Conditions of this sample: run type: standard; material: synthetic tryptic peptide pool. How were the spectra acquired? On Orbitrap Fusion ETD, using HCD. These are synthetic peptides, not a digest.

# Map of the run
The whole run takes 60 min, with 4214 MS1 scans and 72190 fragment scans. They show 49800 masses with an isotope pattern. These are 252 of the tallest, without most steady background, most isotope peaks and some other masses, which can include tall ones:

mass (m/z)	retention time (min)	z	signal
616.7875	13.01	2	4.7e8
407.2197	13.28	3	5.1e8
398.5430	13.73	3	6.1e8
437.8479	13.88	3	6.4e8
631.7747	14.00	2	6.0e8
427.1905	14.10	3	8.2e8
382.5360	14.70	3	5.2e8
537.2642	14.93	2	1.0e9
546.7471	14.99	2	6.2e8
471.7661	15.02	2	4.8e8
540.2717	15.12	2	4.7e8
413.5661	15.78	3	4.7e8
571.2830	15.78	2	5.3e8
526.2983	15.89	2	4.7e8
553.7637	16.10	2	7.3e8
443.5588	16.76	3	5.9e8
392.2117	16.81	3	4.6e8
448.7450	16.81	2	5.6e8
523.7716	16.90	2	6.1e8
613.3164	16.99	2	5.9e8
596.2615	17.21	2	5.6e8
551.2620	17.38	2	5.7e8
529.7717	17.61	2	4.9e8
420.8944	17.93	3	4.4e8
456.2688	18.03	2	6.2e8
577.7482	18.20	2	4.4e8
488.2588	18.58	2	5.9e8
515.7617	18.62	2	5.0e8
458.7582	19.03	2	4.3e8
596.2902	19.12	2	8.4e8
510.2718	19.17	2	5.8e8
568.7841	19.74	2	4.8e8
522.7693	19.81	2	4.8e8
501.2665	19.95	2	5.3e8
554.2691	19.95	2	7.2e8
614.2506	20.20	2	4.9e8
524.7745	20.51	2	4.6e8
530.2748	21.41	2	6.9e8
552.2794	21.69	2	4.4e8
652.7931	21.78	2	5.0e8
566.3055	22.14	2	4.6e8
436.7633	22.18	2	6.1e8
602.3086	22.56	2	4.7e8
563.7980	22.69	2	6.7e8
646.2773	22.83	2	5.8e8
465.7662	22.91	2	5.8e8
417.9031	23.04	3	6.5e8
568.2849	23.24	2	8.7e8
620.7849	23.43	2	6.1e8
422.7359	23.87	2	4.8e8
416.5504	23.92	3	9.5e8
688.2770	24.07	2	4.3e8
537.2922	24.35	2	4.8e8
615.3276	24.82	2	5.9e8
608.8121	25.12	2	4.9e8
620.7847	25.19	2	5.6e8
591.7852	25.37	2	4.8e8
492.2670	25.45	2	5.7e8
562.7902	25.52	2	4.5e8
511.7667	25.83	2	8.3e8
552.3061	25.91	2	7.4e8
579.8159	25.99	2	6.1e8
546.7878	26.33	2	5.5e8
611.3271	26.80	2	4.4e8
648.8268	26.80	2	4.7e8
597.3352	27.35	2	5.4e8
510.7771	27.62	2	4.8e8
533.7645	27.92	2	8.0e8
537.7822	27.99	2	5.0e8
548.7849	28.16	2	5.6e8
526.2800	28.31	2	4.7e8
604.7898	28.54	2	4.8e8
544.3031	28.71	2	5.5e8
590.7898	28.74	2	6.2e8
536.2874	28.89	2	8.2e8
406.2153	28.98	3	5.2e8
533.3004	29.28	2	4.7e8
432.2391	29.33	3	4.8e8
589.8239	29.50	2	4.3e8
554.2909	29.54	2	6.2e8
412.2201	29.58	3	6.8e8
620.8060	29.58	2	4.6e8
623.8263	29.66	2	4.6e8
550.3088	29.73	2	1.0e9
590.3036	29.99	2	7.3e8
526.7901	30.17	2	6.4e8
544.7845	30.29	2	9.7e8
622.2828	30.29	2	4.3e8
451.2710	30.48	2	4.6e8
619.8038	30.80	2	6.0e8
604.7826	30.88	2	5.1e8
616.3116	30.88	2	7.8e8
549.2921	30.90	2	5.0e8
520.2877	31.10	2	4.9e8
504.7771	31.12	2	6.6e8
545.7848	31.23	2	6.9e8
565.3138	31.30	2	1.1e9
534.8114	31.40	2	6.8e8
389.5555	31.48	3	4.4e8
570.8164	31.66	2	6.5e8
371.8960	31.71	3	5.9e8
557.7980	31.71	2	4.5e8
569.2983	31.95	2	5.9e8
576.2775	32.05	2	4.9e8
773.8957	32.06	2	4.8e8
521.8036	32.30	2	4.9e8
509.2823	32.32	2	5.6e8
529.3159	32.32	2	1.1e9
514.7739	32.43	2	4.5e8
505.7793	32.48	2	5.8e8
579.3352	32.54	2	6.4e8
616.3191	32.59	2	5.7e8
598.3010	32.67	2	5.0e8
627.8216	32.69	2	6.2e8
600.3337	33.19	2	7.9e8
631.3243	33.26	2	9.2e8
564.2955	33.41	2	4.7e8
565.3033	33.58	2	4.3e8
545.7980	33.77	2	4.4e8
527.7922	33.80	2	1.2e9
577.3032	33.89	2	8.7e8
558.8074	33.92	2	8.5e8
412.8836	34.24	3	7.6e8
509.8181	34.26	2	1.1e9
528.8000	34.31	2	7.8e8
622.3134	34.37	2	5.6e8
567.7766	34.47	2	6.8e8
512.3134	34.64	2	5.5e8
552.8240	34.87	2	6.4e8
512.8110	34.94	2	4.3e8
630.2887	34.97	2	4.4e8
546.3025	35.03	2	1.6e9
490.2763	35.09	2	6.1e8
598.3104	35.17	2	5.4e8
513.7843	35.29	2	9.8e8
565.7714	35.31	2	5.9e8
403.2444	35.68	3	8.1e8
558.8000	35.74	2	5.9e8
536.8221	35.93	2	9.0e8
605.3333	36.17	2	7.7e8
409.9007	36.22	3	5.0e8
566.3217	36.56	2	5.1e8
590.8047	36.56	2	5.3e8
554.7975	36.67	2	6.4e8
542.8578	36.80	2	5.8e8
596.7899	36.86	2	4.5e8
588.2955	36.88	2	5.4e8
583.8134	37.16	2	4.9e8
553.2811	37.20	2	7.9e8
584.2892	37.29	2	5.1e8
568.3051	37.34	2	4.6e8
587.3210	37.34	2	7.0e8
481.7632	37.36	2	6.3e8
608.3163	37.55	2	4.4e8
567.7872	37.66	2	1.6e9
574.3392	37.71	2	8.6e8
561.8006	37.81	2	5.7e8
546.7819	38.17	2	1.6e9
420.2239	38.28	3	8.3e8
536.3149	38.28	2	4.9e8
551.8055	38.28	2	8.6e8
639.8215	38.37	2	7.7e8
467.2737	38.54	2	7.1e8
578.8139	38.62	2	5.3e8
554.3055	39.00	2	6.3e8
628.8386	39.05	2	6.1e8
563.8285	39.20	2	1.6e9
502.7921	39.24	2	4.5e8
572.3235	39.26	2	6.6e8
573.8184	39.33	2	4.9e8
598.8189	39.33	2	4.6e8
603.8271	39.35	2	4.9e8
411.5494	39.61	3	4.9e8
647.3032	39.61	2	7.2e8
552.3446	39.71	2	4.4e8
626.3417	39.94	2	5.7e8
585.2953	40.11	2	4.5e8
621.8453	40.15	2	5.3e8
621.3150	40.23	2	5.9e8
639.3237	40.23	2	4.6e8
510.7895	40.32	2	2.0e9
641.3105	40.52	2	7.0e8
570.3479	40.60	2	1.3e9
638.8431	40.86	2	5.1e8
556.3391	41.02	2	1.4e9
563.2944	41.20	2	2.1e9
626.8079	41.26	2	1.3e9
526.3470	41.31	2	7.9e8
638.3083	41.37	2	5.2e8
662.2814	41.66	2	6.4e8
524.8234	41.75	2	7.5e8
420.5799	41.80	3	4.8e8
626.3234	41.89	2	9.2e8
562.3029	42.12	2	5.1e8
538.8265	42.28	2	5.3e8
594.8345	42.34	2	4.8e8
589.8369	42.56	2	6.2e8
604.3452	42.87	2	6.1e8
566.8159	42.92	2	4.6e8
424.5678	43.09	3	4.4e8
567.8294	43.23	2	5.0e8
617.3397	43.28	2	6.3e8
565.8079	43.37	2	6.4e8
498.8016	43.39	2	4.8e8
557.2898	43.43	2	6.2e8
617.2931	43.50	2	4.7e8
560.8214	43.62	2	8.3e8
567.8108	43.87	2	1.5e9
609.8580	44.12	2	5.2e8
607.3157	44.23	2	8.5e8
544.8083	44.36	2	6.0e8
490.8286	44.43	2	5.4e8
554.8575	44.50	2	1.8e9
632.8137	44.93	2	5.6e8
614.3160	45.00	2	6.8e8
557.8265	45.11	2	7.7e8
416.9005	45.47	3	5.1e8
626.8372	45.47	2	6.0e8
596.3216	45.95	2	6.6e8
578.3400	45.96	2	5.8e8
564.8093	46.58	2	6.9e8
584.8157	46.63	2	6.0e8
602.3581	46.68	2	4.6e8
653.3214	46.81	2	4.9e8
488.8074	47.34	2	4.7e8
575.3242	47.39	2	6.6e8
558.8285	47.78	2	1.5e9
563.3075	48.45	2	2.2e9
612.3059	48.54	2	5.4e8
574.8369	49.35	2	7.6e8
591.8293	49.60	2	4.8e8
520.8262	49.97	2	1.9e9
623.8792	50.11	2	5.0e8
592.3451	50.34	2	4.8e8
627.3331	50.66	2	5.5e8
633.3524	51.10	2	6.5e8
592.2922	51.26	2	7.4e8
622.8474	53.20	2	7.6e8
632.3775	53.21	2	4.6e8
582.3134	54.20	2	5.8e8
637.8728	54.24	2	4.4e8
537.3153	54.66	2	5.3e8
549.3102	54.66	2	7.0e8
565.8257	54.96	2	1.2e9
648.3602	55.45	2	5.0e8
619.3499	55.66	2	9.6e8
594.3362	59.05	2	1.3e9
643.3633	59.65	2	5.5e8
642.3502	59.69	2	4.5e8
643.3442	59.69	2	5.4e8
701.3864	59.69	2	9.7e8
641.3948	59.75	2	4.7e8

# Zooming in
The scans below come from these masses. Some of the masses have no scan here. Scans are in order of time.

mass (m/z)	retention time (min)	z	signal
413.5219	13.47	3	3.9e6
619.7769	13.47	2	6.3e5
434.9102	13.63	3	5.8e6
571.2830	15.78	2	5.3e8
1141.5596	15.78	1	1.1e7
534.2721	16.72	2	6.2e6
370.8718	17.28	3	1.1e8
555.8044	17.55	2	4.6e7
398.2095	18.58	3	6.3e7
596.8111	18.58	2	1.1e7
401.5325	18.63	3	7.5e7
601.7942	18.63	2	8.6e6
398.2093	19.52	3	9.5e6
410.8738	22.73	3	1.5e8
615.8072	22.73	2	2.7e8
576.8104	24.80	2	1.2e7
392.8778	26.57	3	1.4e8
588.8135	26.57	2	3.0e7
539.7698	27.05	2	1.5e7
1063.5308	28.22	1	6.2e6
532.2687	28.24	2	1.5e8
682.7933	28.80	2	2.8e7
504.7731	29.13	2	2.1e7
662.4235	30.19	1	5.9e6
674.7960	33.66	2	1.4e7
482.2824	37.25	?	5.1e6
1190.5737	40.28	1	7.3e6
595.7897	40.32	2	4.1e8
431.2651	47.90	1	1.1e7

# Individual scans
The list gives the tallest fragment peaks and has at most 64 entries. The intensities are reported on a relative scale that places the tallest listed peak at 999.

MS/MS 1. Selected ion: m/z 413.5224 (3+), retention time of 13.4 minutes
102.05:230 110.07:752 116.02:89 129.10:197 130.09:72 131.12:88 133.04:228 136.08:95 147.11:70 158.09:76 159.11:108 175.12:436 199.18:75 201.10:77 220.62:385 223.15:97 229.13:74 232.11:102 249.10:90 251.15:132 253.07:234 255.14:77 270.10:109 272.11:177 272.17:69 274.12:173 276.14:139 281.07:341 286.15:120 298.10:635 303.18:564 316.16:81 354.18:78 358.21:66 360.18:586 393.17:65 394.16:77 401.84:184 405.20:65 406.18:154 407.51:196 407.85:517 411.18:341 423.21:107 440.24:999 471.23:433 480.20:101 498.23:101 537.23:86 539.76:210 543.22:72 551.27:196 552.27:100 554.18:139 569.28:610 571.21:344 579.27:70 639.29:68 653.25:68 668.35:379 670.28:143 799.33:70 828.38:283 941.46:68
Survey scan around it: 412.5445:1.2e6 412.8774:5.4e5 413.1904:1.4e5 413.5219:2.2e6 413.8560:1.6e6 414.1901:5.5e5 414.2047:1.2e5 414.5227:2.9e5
Peptide call: C[Carbamidomethyl]HLC[Carbamidomethyl]VEHQR
Match probability: 99%
Identified fragments: 102.05 [Imm-E], 110.07 [Imm-H], 133.04 [a1+], 158.09 [y1-NH3+], 175.12 [y1+], 220.62 [y3++], 223.15 [int. HL-CO], 251.15 [int. HL], 270.10 [a2+], 274.12 [int. LC[Carbamidomethyl]], 276.14 [y4-H2O++], 286.15 [y2-NH3+], 298.10 [b2+], 303.18 [y2+], 360.18 [y8+++], 393.17 [b3-H2O+], 406.18 [y6-NH3++], 407.51 [precursor-H2O+++], 407.85 [precursor-NH3+++], 411.18 [b3+], 423.21 [y3-NH3+], 440.24 [y3+], 471.23 [y7++], 539.76 [y8++], 543.22 [a4+], 551.27 [y4-H2O+], 552.27 [y4-H2O+ M+1], 569.28 [y4+], 571.21 [b4+], 668.35 [y5+], 670.28 [b5+], 799.33 [b6+], 828.38 [y6+], 941.46 [y7+]

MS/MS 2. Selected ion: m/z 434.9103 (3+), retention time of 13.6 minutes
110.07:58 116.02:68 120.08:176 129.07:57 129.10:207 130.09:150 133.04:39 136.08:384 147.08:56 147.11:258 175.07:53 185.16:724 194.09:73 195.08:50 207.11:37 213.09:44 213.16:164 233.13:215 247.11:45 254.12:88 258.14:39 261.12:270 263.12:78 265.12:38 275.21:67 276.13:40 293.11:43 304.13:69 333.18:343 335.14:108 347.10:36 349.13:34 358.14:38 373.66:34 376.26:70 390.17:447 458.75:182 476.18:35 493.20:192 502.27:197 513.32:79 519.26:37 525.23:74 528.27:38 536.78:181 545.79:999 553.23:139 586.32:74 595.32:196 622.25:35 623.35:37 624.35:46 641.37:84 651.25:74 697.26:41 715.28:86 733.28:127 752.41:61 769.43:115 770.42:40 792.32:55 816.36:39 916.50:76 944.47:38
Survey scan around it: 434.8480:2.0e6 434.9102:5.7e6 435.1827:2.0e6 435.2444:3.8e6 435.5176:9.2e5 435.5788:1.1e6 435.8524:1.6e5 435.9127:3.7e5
Peptide call: LVSSFQQHTKK
Match probability: 99%
Identified fragments: 110.07 [Imm-H], 120.08 [Imm-F], 129.10 [y1-H2O+], 130.09 [y1-NH3+], 147.08 [int. SS-CO], 147.11 [y1+], 175.07 [int. SS], 185.16 [a2+], 213.16 [b2+], 275.21 [y2+], 376.26 [y3+], 458.75 [y7++], 502.27 [y8++], 513.32 [y4+], 536.78 [y9-H2O++], 545.79 [y9++], 586.32 [y10-H2O++], 595.32 [y10++], 624.35 [y5-NH3+], 641.37 [y5+], 752.41 [y6-NH3+], 769.43 [y6+], 916.50 [y7+]

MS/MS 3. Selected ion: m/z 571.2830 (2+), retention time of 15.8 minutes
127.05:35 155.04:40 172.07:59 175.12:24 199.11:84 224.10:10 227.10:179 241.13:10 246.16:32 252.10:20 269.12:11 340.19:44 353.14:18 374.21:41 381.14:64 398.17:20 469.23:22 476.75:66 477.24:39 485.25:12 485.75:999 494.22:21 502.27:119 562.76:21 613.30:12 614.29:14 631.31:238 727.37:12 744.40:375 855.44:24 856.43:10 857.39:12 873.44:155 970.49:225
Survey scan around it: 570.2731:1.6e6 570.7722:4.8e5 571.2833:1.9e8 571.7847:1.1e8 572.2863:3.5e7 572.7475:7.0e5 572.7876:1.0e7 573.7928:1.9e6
Peptide call: GNPELEQQAR
Match probability: 99%
Identified fragments: 155.04 [b2-NH3+], 172.07 [b2+], 175.12 [y1+], 199.11 [int. PE-CO], 227.10 [int. PE], 241.13 [a3+], 246.16 [y2+], 252.10 [b3-NH3+], 269.12 [b3+], 340.19 [int. PEL], 374.21 [y3+], 381.14 [b4-NH3+], 398.17 [b4+], 469.23 [int. PELE], 476.75 [y8-H2O++], 477.24 [y8-NH3++], 485.25 [y4-NH3+], 485.75 [y8++], 494.22 [b5-NH3+], 502.27 [y4+], 562.76 [precursor-NH3++], 613.30 [y5-H2O+], 614.29 [y5-NH3+], 631.31 [y5+], 727.37 [y6-NH3+], 744.40 [y6+], 855.44 [y7-H2O+], 856.43 [y7-H2O+ M+1], 873.44 [y7+], 970.49 [y8+]

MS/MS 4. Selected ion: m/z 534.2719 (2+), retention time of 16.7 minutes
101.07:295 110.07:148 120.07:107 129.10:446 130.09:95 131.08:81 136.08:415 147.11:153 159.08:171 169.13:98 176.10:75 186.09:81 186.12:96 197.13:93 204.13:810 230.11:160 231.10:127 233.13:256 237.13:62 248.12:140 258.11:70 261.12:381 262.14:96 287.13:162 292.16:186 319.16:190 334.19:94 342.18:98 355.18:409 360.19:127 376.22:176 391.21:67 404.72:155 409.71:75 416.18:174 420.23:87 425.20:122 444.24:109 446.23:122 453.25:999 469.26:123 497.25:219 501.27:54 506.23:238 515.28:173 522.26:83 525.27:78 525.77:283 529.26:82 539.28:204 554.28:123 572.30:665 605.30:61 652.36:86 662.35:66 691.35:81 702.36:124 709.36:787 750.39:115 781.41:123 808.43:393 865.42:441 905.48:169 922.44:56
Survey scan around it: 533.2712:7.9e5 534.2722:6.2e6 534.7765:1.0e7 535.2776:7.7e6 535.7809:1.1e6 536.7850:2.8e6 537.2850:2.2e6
Peptide call: TGQEIYKQT
Match probability: 99%
Identified fragments: 101.07 [Imm-Q], 120.07 [y1+], 131.08 [a2+], 136.08 [Imm-Y], 159.08 [b2+], 230.11 [y2-H2O+], 231.10 [y2-NH3+], 248.12 [y2+], 287.13 [b3+], 376.22 [y3+], 391.21 [y6++], 416.18 [b4+], 420.23 [int. YKQ], 446.23 [y7-H2O++], 501.27 [a5+], 522.26 [y4-NH3+], 525.27 [precursor-H2O++], 529.26 [b5+], 539.28 [y4+], 652.36 [y5+], 781.41 [y6+]

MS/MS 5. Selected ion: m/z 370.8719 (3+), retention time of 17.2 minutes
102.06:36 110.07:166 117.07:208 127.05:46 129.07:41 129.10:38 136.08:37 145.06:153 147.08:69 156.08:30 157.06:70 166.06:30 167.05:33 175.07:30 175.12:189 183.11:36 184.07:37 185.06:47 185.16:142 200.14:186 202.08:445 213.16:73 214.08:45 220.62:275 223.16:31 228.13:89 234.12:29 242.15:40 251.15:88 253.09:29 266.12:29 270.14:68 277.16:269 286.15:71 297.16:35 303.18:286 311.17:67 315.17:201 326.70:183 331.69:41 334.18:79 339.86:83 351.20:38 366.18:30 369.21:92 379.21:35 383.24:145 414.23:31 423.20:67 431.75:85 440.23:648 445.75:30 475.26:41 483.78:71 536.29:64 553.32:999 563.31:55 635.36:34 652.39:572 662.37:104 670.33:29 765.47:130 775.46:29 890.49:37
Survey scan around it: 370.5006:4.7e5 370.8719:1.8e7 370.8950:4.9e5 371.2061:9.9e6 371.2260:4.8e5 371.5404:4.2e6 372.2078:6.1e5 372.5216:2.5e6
Peptide call: GSSNLVLHQR
Match probability: 99%
Identified fragments: 110.07 [Imm-H], 117.07 [a2+], 127.05 [b2-H2O+], 145.06 [b2+], 147.08 [int. SS-CO], 157.06 [int. SS-H2O], 175.07 [int. SS], 175.12 [y1+], 184.07 [int. SN-H2O], 185.16 [int. LV-CO], 200.14 [int. NL-CO], 202.08 [int. SN], 213.16 [int. LV], 214.08 [b3-H2O+], 220.62 [y3++], 223.16 [int. LH-CO], 228.13 [int. NL], 251.15 [int. LH], 266.12 [int. HQ], 277.16 [y4++], 286.15 [y2-NH3+], 297.16 [int. SNL-H2O], 303.18 [y2+], 315.17 [int. SNL], 326.70 [y5++], 379.21 [int. LHQ], 383.24 [y6++], 414.23 [int. SNLV], 431.75 [y7-NH3++], 440.23 [y3+], 475.26 [y8-NH3++], 483.78 [y8++], 536.29 [y4-NH3+], 553.32 [y4+], 635.36 [y5-NH3+], 652.39 [y5+], 765.47 [y6+]

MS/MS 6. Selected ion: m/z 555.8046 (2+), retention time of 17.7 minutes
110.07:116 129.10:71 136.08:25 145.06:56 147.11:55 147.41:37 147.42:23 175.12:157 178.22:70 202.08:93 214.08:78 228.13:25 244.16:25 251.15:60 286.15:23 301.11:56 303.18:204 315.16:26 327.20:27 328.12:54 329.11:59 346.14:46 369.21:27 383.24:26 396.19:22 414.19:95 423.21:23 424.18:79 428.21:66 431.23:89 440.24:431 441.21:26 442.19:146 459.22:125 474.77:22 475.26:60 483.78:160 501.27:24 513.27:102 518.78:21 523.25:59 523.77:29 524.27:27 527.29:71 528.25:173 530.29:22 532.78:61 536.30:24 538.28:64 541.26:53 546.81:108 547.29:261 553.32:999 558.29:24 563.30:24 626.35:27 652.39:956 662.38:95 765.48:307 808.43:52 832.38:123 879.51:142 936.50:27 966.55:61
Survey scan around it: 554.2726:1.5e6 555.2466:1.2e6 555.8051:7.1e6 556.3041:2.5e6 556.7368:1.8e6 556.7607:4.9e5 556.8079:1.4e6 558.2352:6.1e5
The same neutral mass as scan 5, at another charge and at about the same time. The peaks in common include scan 5's y1+, y2+, y3+, y4+, y5+, y6+, y6++ and y8++.
Peptide call: GSSNLVLHQR
Match probability: 99%
Identified fragments: 110.07 [Imm-H], 145.06 [b2+], 175.12 [y1+], 202.08 [int. SN], 214.08 [b3-H2O+], 228.13 [int. NL], 251.15 [int. LH], 286.15 [y2-NH3+], 303.18 [y2+], 315.16 [int. SNL], 327.20 [int. NLV], 328.12 [b4-H2O+], 329.11 [b4-NH3+], 346.14 [b4+], 383.24 [y6++], 423.21 [y3-NH3+], 431.23 [a5+], 440.24 [y3+], 441.21 [b5-H2O+], 442.19 [b5-NH3+], 459.22 [b5+], 474.77 [y8-H2O++], 475.26 [y8-NH3++], 483.78 [y8++], 518.78 [y9-NH3++], 527.29 [y9++], 530.29 [a6+], 536.30 [y4-NH3+], 541.26 [b6-NH3+], 546.81 [precursor-H2O++], 547.29 [precursor-NH3++], 553.32 [y4+], 558.29 [b6+], 652.39 [y5+], 765.48 [y6+], 808.43 [b8+], 879.51 [y7+], 936.50 [b9+], 966.55 [y8+]

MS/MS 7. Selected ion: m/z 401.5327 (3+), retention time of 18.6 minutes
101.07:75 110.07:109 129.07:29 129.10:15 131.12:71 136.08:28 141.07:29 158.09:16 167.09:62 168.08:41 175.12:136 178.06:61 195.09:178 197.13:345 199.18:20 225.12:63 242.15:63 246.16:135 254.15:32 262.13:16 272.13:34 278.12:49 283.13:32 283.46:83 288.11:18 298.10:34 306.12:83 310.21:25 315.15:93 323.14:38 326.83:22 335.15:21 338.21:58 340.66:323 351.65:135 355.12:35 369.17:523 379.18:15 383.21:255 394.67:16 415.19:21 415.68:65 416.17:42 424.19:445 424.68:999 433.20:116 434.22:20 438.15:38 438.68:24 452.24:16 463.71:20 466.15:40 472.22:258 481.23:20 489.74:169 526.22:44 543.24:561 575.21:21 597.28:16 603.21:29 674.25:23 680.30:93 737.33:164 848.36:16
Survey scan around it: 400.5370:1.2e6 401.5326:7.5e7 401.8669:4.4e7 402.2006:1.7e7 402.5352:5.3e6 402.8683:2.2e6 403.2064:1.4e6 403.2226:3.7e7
Peptide call: [Gln->pyro-Glu]-QLLQGHC[Carbamidomethyl]HAR
Match probability: 99%
Identified fragments: 101.07 [Imm-Q], 110.07 [Imm-H], 158.09 [y1-NH3+], 167.09 [int. GH-CO], 175.12 [y1+], 195.09 [int. GH], 197.13 [a2+], 225.12 [b2+], 242.15 [int. LQ], 246.16 [y2+], 272.13 [y4++], 298.10 [int. HC[Carbamidomethyl]], 310.21 [a3+], 323.14 [int. QGH], 326.83 [y8+++], 338.21 [b3+], 340.66 [y5++], 355.12 [int. GHC[Carbamidomethyl]], 369.17 [y6++], 383.21 [y3+], 424.68 [y7-NH3++], 433.20 [y7++], 481.23 [y8-NH3++], 489.74 [y8++], 526.22 [y4-NH3+], 543.24 [y4+], 680.30 [y5+], 737.33 [y6+], 848.36 [y7-NH3+]

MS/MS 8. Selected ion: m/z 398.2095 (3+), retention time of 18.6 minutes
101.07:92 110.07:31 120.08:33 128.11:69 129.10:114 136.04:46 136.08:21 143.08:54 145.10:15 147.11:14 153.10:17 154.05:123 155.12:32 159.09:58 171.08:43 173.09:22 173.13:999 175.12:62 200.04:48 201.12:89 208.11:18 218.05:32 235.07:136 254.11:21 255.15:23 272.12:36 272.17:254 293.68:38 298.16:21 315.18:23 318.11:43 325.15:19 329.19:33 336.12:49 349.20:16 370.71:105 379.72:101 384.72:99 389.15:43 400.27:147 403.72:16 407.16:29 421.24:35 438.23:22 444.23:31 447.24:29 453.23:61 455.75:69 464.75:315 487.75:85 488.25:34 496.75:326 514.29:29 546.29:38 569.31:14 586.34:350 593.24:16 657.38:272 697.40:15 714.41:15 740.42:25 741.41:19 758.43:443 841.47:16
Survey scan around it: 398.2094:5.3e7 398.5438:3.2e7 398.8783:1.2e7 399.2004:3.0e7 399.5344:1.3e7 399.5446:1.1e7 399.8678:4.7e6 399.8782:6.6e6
Peptide call: TVSM[Oxidation]TAWKPR
Match probability: 99%
Identified fragments: 145.10 [int. TA-CO], 159.09 [Imm-W], 173.09 [int. TA], 173.13 [a2+], 175.12 [y1+], 201.12 [b2+], 235.07 [int. SM[Oxidation]], 255.15 [y2-NH3+], 272.17 [y2+], 293.68 [y4++], 315.18 [int. WK], 318.11 [int. SM[Oxidation]T-H2O], 329.19 [y5++], 336.12 [int. SM[Oxidation]T], 370.71 [y6-H2O++], 379.72 [y6++], 400.27 [y3+], 407.16 [int. SM[Oxidation]TA], 421.24 [y7-CH4SO++], 444.23 [y7-H2O++], 453.23 [y7++], 464.75 [y8-CH4SO++], 487.75 [y8-H2O++], 488.25 [y8-H2O++ M+1], 496.75 [y8++], 514.29 [y9-CH4SO++], 546.29 [y9++], 569.31 [y4-NH3+], 586.34 [y4+], 657.38 [y5+], 740.42 [y6-H2O+], 741.41 [y6-NH3+], 758.43 [y6+], 841.47 [y7-CH4SO+]

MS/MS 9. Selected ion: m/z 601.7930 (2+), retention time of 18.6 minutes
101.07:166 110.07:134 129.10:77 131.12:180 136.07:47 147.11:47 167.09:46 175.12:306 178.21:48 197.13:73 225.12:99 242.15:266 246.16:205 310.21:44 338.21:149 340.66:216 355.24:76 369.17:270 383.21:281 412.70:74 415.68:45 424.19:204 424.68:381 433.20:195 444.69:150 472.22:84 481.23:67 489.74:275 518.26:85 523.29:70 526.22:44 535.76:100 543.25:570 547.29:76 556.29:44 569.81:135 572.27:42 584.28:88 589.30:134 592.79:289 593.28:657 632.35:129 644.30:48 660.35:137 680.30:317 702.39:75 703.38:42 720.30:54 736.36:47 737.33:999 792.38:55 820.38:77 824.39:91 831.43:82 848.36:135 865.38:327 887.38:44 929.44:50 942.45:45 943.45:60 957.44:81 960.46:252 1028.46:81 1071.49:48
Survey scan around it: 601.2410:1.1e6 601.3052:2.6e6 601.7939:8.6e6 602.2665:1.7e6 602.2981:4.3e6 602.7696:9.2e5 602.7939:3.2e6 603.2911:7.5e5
The same neutral mass as scan 7, at another charge and at about the same time. Recurring here: that scan's y3+, y4+, y5+, y5++, y6+, y6++, y7++ and y8++.
Peptide call: [Gln->pyro-Glu]-QLLQGHC[Carbamidomethyl]HAR
Match probability: 99%
Identified fragments: 101.07 [Imm-Q], 110.07 [Imm-H], 175.12 [y1+], 197.13 [a2+], 225.12 [b2+], 242.15 [int. LQ], 246.16 [y2+], 310.21 [a3+], 338.21 [b3+], 340.66 [y5++], 355.24 [int. LLQ], 369.17 [y6++], 383.21 [y3+], 424.68 [y7-NH3++], 433.20 [y7++], 489.74 [y8++], 523.29 [b5+], 526.22 [y4-NH3+], 543.25 [y4+], 592.79 [precursor-H2O++], 593.28 [precursor-NH3++], 632.35 [a6+], 660.35 [b6+], 680.30 [y5+], 720.30 [y6-NH3+], 737.33 [y6+], 792.38 [a7+], 820.38 [b7+], 848.36 [y7-NH3+], 865.38 [y7+], 929.44 [a8+], 957.44 [b8+]

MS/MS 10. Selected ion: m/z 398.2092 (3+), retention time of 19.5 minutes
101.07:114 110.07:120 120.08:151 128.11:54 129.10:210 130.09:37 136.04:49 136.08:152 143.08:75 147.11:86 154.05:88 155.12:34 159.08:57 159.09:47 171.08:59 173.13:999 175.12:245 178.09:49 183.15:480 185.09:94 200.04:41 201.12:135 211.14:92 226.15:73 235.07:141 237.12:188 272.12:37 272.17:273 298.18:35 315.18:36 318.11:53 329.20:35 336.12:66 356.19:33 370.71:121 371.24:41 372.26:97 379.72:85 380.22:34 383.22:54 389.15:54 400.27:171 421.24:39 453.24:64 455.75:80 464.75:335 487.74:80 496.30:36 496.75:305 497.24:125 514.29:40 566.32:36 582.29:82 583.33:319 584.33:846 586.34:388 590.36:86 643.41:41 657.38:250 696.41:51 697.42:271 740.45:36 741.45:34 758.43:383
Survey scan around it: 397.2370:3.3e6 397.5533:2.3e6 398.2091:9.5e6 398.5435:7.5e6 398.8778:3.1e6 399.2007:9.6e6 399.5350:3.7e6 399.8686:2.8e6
Same precursor as scan 8. The peaks in common include that scan's y3+, y4+, y5+, y5++, y6+, y6++, y7++ and y8++.
Peptide call: TVSM[Oxidation]TAWKPR
Match probability: 99%
Identified fragments: 159.09 [Imm-W], 173.13 [a2+], 175.12 [y1+], 201.12 [b2+], 272.17 [y2+], 318.11 [int. SM[Oxidation]T-H2O], 329.20 [y5++], 336.12 [int. SM[Oxidation]T], 370.71 [y6-H2O++], 379.72 [y6++], 380.22 [y6++ M+1], 400.27 [y3+], 421.24 [y7-CH4SO++], 453.24 [y7++], 464.75 [y8-CH4SO++], 487.74 [y8-H2O++], 496.75 [y8++], 586.34 [y4+], 657.38 [y5+], 758.43 [y6+]

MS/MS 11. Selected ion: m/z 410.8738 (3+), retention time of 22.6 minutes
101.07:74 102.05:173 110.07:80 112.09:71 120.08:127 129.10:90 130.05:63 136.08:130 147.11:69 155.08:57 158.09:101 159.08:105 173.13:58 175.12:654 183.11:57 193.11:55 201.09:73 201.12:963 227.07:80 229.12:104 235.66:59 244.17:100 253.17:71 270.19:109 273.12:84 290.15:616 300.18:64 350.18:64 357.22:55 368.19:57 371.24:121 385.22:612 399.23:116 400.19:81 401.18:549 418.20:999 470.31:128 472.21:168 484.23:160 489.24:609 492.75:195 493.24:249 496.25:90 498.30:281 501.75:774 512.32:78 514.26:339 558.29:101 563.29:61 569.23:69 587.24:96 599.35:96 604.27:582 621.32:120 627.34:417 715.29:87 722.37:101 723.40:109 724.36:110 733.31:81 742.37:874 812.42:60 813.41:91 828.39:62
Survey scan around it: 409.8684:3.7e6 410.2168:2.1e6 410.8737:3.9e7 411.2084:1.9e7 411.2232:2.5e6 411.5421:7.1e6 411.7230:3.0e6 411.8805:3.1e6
Peptide call: DLRLEDAQDR
Match probability: 99%
Identified fragments: 101.07 [Imm-Q], 102.05 [Imm-E], 112.09 [Imm-R-NH3], 158.09 [y1-NH3+], 175.12 [y1+], 193.11 [b3++], 201.09 [y3-NH3++], 201.12 [a2+], 229.12 [b2+], 270.19 [int. LR], 273.12 [y2-NH3+], 290.15 [y2+], 357.22 [a3+], 368.19 [b3-NH3+], 385.22 [b3+], 399.23 [int. RLE], 400.19 [y3-H2O+], 401.18 [y3-NH3+], 418.20 [y3+], 470.31 [a4+], 472.21 [y4-NH3+], 489.24 [y4+], 492.75 [y8-H2O++], 493.24 [y8-NH3++], 498.30 [b4+], 501.75 [y8++], 512.32 [int. LRLE], 514.26 [int. RLED], 558.29 [y9++], 587.24 [y5-NH3+], 599.35 [a5+], 604.27 [y5+], 627.34 [b5+], 715.29 [y6-H2O+], 724.36 [b6-H2O+], 733.31 [y6+], 742.37 [b6+], 813.41 [b7+], 828.39 [y7-H2O+]

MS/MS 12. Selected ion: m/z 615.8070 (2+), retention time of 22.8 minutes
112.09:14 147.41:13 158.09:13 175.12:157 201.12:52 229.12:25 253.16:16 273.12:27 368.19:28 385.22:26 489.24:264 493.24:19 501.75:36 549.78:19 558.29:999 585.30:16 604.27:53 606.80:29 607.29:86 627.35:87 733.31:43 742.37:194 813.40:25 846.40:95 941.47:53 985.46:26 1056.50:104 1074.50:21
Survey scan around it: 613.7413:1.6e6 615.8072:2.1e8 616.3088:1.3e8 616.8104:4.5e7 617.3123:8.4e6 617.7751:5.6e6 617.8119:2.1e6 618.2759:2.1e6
Same neutral mass as scan 11, in a different charge state and at about the same time. Shared peaks include scan 11's b6+, b7+, y1+, y4+, y5+, y6+, y8++ and y9++.
Peptide call: DLRLEDAQDR
Match probability: 99%
Identified fragments: 112.09 [Imm-R-NH3], 158.09 [y1-NH3+], 175.12 [y1+], 201.12 [a2+], 229.12 [b2+], 273.12 [y2-NH3+], 368.19 [b3-NH3+], 385.22 [b3+], 489.24 [y4+], 493.24 [y8-NH3++], 501.75 [y8++], 549.78 [y9-NH3++], 558.29 [y9++], 604.27 [y5+], 606.80 [precursor-H2O++], 607.29 [precursor-NH3++], 627.35 [b5+], 733.31 [y6+], 742.37 [b6+], 813.40 [b7+], 846.40 [y7+], 941.47 [b8+], 985.46 [y8-NH3+], 1056.50 [b9+]

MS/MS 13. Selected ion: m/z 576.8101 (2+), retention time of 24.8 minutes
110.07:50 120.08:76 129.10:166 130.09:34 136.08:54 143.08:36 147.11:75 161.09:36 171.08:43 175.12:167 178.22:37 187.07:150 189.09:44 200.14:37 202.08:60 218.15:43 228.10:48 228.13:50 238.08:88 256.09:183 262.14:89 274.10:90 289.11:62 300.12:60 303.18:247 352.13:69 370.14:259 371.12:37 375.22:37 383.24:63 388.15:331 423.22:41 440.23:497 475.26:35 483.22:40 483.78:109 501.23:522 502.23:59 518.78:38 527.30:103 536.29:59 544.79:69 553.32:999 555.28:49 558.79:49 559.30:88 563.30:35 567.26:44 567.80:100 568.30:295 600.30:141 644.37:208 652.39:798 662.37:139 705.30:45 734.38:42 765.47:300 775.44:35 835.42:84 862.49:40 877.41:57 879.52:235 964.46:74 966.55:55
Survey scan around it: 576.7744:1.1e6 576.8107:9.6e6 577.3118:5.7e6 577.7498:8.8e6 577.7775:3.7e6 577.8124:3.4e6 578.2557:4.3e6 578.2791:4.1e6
Relative to scan 6, the neutral mass is about 42.01 Da heavier. Recurring here: that scan's y4+, y5+, y6+, y6++, y7+, y8+, y8++ and y9++. Shifted by that mass: scan 6's b2+ to 187.07, b4+ to 388.15, b5+ to 501.23, b6+ to 600.30.
Peptide call: [Acetyl]-GSSNLVLHQR
Match probability: 90%
Identified fragments: 110.07 [Imm-H], 175.12 [y1+], 187.07 [b2+], 200.14 [int. NL-CO], 202.08 [int. SN], 228.13 [int. NL], 256.09 [b3-H2O+], 274.10 [b3+], 289.11 [int. SSN], 303.18 [y2+], 370.14 [b4-H2O+], 383.24 [y6++], 388.15 [b4+], 440.23 [y3+], 475.26 [y8-NH3++], 483.22 [b5-H2O+], 483.78 [y8++], 501.23 [b5+], 502.23 [b5+ M+1], 518.78 [y9-NH3++], 527.30 [y9++], 536.29 [y4-NH3+], 553.32 [y4+], 567.80 [precursor-H2O++], 568.30 [precursor-NH3++], 600.30 [b6+], 652.39 [y5+], 765.47 [y6+], 862.49 [y7-NH3+], 879.52 [y7+], 966.55 [y8+]

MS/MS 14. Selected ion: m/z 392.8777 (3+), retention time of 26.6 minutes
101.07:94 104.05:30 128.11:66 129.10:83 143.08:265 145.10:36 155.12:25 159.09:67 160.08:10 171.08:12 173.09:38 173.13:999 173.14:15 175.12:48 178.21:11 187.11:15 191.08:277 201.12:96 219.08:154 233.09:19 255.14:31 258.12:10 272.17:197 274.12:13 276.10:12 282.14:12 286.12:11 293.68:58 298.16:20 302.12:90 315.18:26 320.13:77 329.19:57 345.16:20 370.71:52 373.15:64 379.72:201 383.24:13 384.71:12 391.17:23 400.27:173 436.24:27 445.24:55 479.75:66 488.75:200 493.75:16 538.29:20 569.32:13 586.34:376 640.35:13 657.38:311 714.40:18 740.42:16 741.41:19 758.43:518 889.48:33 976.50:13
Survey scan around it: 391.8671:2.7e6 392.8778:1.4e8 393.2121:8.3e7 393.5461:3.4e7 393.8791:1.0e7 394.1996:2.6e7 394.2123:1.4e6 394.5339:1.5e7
Against scan 10, the neutral mass is about 15.99 Da lighter. Recurring here: that scan's y1+, y2+, y3+, y4+, y5+, y5++, y6+ and y6++. Shifted by that mass, divided by the ion's charge: that scan's y7++ to 445.24, y8++ to 488.75.
Peptide call: TVSMTAWKPR
Match probability: 99%
Identified fragments: 104.05 [Imm-M], 145.10 [int. TA-CO], 159.09 [Imm-W], 173.09 [int. TA], 173.13 [a2+], 175.12 [y1+], 187.11 [int. VS], 191.08 [int. SM-CO], 201.12 [b2+], 219.08 [int. SM], 233.09 [int. MT], 255.14 [y2-NH3+], 258.12 [int. AW], 272.17 [y2+], 293.68 [y4++], 302.12 [int. SMT-H2O], 315.18 [int. WK], 320.13 [int. SMT], 329.19 [y5++], 370.71 [y6-H2O++], 379.72 [y6++], 383.24 [y3-NH3+], 391.17 [int. SMTA], 400.27 [y3+], 436.24 [y7-H2O++], 445.24 [y7++], 479.75 [y8-H2O++], 488.75 [y8++], 538.29 [y9++], 569.32 [y4-NH3+], 586.34 [y4+], 640.35 [y5-NH3+], 657.38 [y5+], 740.42 [y6-H2O+], 741.41 [y6-NH3+], 758.43 [y6+], 889.48 [y7+], 976.50 [y8+]

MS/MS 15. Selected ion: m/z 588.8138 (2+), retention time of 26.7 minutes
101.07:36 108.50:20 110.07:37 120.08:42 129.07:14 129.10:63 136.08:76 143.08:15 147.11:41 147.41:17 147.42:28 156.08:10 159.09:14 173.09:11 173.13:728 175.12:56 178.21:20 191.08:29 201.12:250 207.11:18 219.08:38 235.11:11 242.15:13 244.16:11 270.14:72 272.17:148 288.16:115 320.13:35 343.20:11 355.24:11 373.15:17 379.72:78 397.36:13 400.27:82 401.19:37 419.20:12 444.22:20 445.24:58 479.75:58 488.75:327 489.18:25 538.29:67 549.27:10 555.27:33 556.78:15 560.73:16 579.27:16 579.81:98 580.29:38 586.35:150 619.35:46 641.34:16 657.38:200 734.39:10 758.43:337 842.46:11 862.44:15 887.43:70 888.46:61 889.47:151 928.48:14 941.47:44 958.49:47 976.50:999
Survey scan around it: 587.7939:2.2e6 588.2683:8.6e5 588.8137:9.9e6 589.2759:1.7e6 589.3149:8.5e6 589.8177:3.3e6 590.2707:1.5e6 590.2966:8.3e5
The same neutral mass as scan 14, in a different charge state and at about the same time. The peaks in common include that scan's y5+, y6+, y6++, y7+, y7++, y8+, y8++ and y9++.
Peptide call: TVSMTAWKPR
Match probability: 99%
Identified fragments: 159.09 [Imm-W], 173.09 [int. TA], 173.13 [a2+], 175.12 [y1+], 191.08 [int. SM-CO], 201.12 [b2+], 219.08 [int. SM], 270.14 [b3-H2O+], 272.17 [y2+], 288.16 [b3+], 320.13 [int. SMT], 379.72 [y6++], 400.27 [y3+], 401.19 [b4-H2O+], 419.20 [b4+], 444.22 [b8-H2O++], 445.24 [y7++], 479.75 [y8-H2O++], 488.75 [y8++], 538.29 [y9++], 579.81 [precursor-H2O++], 580.29 [precursor-NH3++], 586.35 [y4+], 657.38 [y5+], 758.43 [y6+], 889.47 [y7+], 958.49 [y8-H2O+], 976.50 [y8+]

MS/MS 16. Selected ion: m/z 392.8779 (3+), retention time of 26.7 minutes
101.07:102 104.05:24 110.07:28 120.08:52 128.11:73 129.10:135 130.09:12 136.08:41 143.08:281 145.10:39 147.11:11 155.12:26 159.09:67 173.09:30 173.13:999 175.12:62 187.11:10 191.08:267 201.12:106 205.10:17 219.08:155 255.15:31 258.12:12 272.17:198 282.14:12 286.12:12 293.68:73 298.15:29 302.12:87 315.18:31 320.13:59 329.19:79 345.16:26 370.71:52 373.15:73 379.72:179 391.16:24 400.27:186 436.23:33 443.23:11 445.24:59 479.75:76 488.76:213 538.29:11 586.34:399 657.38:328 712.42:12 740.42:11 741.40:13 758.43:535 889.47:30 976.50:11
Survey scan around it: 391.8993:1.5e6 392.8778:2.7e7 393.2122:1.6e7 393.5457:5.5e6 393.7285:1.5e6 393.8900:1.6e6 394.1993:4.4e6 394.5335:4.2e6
Same precursor as scan 14 and at about the same time. Shared peaks include scan 14's y5++, y6+, y6++, y7+, y7++, y8+, y8++ and y9++.
Peptide call: TVSMTAWKPR
Match probability: 99%
Identified fragments: 104.05 [Imm-M], 145.10 [int. TA-CO], 159.09 [Imm-W], 173.09 [int. TA], 173.13 [a2+], 175.12 [y1+], 187.11 [int. VS], 191.08 [int. SM-CO], 201.12 [b2+], 219.08 [int. SM], 255.15 [y2-NH3+], 258.12 [int. AW], 272.17 [y2+], 293.68 [y4++], 302.12 [int. SMT-H2O], 315.18 [int. WK], 320.13 [int. SMT], 329.19 [y5++], 370.71 [y6-H2O++], 379.72 [y6++], 391.16 [int. SMTA], 400.27 [y3+], 436.23 [y7-H2O++], 445.24 [y7++], 479.75 [y8-H2O++], 488.76 [y8++], 538.29 [y9++], 586.34 [y4+], 657.38 [y5+], 740.42 [y6-H2O+], 741.40 [y6-NH3+], 758.43 [y6+], 889.47 [y7+], 976.50 [y8+]

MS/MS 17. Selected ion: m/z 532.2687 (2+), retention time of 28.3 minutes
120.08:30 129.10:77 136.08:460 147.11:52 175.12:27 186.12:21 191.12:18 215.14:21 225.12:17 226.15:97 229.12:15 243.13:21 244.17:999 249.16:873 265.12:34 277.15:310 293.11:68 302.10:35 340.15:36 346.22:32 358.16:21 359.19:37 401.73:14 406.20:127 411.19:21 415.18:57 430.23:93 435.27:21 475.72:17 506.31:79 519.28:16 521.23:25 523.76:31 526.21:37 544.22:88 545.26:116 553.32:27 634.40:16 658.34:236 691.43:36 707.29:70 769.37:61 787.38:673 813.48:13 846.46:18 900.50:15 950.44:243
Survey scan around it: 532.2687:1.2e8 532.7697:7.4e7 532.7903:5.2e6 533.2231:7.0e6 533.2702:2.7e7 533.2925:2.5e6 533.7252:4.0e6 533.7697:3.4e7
Peptide call: LYELDADPK
Match probability: 99%
Identified fragments: 129.10 [y1-H2O+], 136.08 [Imm-Y], 147.11 [y1+], 215.14 [int. EL-CO], 225.12 [int. EL-H2O], 226.15 [y2-H2O+], 229.12 [int. LD], 243.13 [int. EL], 244.17 [y2+], 249.16 [a2+], 265.12 [int. YE-CO], 277.15 [b2+], 293.11 [int. YE], 302.10 [int. DAD], 340.15 [int. ELD-H2O], 358.16 [int. ELD], 359.19 [y3+], 406.20 [b3+], 415.18 [int. LDAD], 430.23 [y4+], 475.72 [y8++], 519.28 [b4+], 521.23 [int. YELD], 523.76 [precursor-NH3++], 545.26 [y5+], 658.34 [y6+], 769.37 [y7-H2O+], 787.38 [y7+], 950.44 [y8+]

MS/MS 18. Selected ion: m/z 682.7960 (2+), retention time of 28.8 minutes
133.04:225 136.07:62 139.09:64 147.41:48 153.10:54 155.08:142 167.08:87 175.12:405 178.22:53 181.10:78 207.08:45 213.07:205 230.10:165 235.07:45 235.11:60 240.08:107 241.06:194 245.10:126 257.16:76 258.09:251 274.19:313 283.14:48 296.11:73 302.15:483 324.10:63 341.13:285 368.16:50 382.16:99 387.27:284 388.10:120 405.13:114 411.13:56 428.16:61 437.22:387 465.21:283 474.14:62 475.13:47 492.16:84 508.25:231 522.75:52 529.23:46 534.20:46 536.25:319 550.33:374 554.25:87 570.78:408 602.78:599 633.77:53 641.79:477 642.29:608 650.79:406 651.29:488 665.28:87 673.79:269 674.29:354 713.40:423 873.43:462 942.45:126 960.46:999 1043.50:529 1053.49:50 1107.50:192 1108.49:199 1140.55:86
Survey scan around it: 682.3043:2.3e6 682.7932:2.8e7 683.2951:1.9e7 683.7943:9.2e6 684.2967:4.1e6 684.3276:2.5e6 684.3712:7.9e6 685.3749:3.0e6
Peptide call: C[Carbamidomethyl]PM[Oxidation]SC[Carbamidomethyl]YYIVR
Match probability: 99%
Identified fragments: 133.04 [a1+], 136.07 [Imm-Y], 175.12 [y1+], 207.08 [int. M[Oxidation]S-CO], 230.10 [a2+], 235.07 [int. M[Oxidation]S], 240.08 [b2-H2O+], 245.10 [int. PM[Oxidation]], 257.16 [y2-NH3+], 258.09 [b2+], 274.19 [y2+], 296.11 [int. C[Carbamidomethyl]Y-CO], 324.10 [int. C[Carbamidomethyl]Y], 341.13 [b3-CH4SO+], 387.27 [y3+], 405.13 [b3+], 411.13 [int. SC[Carbamidomethyl]Y], 428.16 [b4-CH4SO+], 437.22 [y6++], 474.14 [b4-H2O+], 492.16 [b4+], 550.33 [y4+], 554.25 [y8++], 570.78 [y9-CH4SO++], 602.78 [y9++], 650.79 [precursor-CH4SO++], 651.29 [precursor-CH4SO++ M+1], 673.79 [precursor-H2O++], 674.29 [precursor-H2O++ M+1], 713.40 [y5+], 873.43 [y6+], 942.45 [y7-H2O+], 960.46 [y7+], 1043.50 [y8-CH4SO+], 1107.50 [y8+], 1108.49 [y8+ M+1], 1140.55 [y9-CH4SO+]

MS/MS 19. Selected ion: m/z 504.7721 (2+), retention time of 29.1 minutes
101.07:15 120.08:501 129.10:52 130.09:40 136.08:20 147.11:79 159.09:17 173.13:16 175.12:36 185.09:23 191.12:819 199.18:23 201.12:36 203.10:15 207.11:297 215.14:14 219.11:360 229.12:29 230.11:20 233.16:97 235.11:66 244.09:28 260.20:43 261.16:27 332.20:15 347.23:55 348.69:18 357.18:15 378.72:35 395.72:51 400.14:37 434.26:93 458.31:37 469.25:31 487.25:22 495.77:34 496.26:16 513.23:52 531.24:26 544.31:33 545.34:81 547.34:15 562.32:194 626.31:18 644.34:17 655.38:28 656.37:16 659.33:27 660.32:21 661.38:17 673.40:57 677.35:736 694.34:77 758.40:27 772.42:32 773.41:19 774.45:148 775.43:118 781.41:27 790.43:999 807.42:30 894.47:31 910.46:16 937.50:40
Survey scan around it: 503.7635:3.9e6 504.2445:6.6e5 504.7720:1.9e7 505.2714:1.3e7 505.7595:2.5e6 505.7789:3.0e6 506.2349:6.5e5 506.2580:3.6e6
Peptide call: AFIDQSSLK
Match probability: 99%
Identified fragments: 101.07 [Imm-Q], 120.08 [Imm-F], 129.10 [y1-H2O+], 130.09 [y1-NH3+], 147.11 [y1+], 173.13 [int. SL-CO], 191.12 [a2+], 201.12 [int. SL], 219.11 [b2+], 229.12 [int. ID], 233.16 [int. FI-CO], 244.09 [int. DQ], 260.20 [y2+], 261.16 [int. FI], 332.20 [b3+], 347.23 [y3+], 357.18 [int. IDQ], 395.72 [y7++], 434.26 [y4+], 469.25 [y8++], 495.77 [precursor-H2O++], 496.26 [precursor-NH3++], 544.31 [y5-H2O+], 562.32 [y5+], 659.33 [y6-H2O+], 660.32 [y6-NH3+], 677.35 [y6+], 772.42 [y7-H2O+], 773.41 [y7-NH3+], 790.43 [y7+], 937.50 [y8+]

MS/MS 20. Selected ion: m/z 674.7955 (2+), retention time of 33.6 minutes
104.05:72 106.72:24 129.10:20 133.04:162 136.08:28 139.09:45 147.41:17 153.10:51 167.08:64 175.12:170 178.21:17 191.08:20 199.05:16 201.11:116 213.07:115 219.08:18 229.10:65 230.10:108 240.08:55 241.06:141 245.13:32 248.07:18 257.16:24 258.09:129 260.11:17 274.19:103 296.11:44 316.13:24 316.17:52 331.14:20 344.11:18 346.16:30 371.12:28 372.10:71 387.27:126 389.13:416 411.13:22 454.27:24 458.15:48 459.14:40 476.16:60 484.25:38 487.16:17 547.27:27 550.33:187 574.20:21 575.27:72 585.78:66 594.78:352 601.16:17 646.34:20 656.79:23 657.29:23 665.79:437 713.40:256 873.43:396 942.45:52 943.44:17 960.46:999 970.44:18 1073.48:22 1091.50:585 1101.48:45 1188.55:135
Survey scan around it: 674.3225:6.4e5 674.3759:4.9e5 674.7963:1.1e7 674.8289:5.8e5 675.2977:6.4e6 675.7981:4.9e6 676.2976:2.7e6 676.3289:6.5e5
Compared with scan 18, this peptide measures about 16.00 Da lighter. Shared peaks include that scan's b2+, y1+, y2+, y3+, y4+, y5+, y6+ and y7+. Shifted by that mass, divided by the ion's charge: scan 18's b3+ to 389.13, y8+ to 1091.50, y9++ to 594.78.
Peptide call: C[Carbamidomethyl]PMSC[Carbamidomethyl]YYIVR
Match probability: 99%
Identified fragments: 104.05 [Imm-M], 133.04 [a1+], 136.08 [Imm-Y], 175.12 [y1+], 191.08 [int. MS-CO], 201.11 [int. PM-CO], 219.08 [int. MS], 229.10 [int. PM], 230.10 [a2+], 240.08 [b2-H2O+], 248.07 [int. SC[Carbamidomethyl]], 257.16 [y2-NH3+], 258.09 [b2+], 274.19 [y2+], 316.13 [int. PMS], 371.12 [b3-H2O+], 387.27 [y3+], 389.13 [b3+], 411.13 [int. SC[Carbamidomethyl]Y], 458.15 [b4-H2O+], 476.16 [int. PMSC[Carbamidomethyl]], 487.16 [int. C[Carbamidomethyl]YY], 550.33 [y4+], 574.20 [int. SC[Carbamidomethyl]YY], 585.78 [y9-H2O++], 594.78 [y9++], 665.79 [precursor-H2O++], 713.40 [y5+], 873.43 [y6+], 942.45 [y7-H2O+], 943.44 [y7-NH3+], 960.46 [y7+], 1073.48 [y8-H2O+], 1091.50 [y8+], 1188.55 [y9+]

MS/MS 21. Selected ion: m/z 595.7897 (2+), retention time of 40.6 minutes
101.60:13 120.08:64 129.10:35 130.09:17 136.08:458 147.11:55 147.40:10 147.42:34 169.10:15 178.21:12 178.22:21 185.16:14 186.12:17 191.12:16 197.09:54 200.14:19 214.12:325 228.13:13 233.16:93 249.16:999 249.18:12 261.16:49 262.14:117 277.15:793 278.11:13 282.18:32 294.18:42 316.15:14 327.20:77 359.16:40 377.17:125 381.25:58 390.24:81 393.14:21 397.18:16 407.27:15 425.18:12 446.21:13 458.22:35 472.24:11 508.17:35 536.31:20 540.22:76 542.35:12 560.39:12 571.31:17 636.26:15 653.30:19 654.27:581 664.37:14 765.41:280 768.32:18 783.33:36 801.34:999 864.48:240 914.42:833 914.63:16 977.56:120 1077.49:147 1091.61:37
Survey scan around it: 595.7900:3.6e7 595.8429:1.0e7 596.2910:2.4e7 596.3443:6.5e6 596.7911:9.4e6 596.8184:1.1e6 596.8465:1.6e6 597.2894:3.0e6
Peptide call: LYIFGGYDDK
Match probability: 99%
Identified fragments: 120.08 [Imm-F], 129.10 [y1-H2O+], 130.09 [y1-NH3+], 136.08 [Imm-Y], 147.11 [y1+], 233.16 [int. IF-CO], 249.16 [a2+], 261.16 [int. IF], 262.14 [y2+], 277.15 [b2+], 278.11 [int. GGY], 359.16 [y3-H2O+], 377.17 [y3+], 390.24 [b3+], 393.14 [int. GGYD], 425.18 [int. FGGY], 636.26 [y6-H2O+], 654.27 [y6+], 783.33 [y7-H2O+], 801.34 [y7+], 914.42 [y8+], 1077.49 [y9+]
Probable second peptide in the scan: VNIVTQEIFK/2 at m/z 595.84, with 214.12 [b2+], 294.18 [y2+], 327.20 [b3+], 407.27 [y3+], 536.31 [y4+], 664.37 [y5+], 765.41 [y6+], 864.48 [y7+], 977.56 [y8+], 1091.61 [y9+]

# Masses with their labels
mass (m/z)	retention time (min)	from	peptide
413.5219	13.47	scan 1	C[Carbamidomethyl]HLC[Carbamidomethyl]VEHQR
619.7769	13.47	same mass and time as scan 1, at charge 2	C[Carbamidomethyl]HLC[Carbamidomethyl]VEHQR
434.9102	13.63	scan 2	LVSSFQQHTKK
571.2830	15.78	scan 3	GNPELEQQAR
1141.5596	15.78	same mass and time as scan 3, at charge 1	GNPELEQQAR
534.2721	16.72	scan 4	TGQEIYKQT
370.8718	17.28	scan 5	GSSNLVLHQR
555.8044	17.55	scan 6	GSSNLVLHQR
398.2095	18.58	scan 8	TVSM[Oxidation]TAWKPR
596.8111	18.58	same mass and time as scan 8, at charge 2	TVSM[Oxidation]TAWKPR
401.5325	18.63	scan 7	[Gln->pyro-Glu]-QLLQGHC[Carbamidomethyl]HAR
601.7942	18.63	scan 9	[Gln->pyro-Glu]-QLLQGHC[Carbamidomethyl]HAR
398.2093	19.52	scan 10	TVSM[Oxidation]TAWKPR
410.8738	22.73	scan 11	DLRLEDAQDR
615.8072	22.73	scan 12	DLRLEDAQDR
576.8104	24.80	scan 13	[Acetyl]-GSSNLVLHQR
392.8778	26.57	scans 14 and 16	TVSMTAWKPR
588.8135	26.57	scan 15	TVSMTAWKPR
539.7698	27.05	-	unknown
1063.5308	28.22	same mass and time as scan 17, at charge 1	LYELDADPK
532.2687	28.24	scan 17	LYELDADPK
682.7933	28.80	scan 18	C[Carbamidomethyl]PM[Oxidation]SC[Carbamidomethyl]YYIVR
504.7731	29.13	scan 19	AFIDQSSLK
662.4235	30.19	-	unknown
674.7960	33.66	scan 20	C[Carbamidomethyl]PMSC[Carbamidomethyl]YYIVR
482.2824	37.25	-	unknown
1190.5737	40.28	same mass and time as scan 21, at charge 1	LYIFGGYDDK
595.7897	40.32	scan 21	LYIFGGYDDK
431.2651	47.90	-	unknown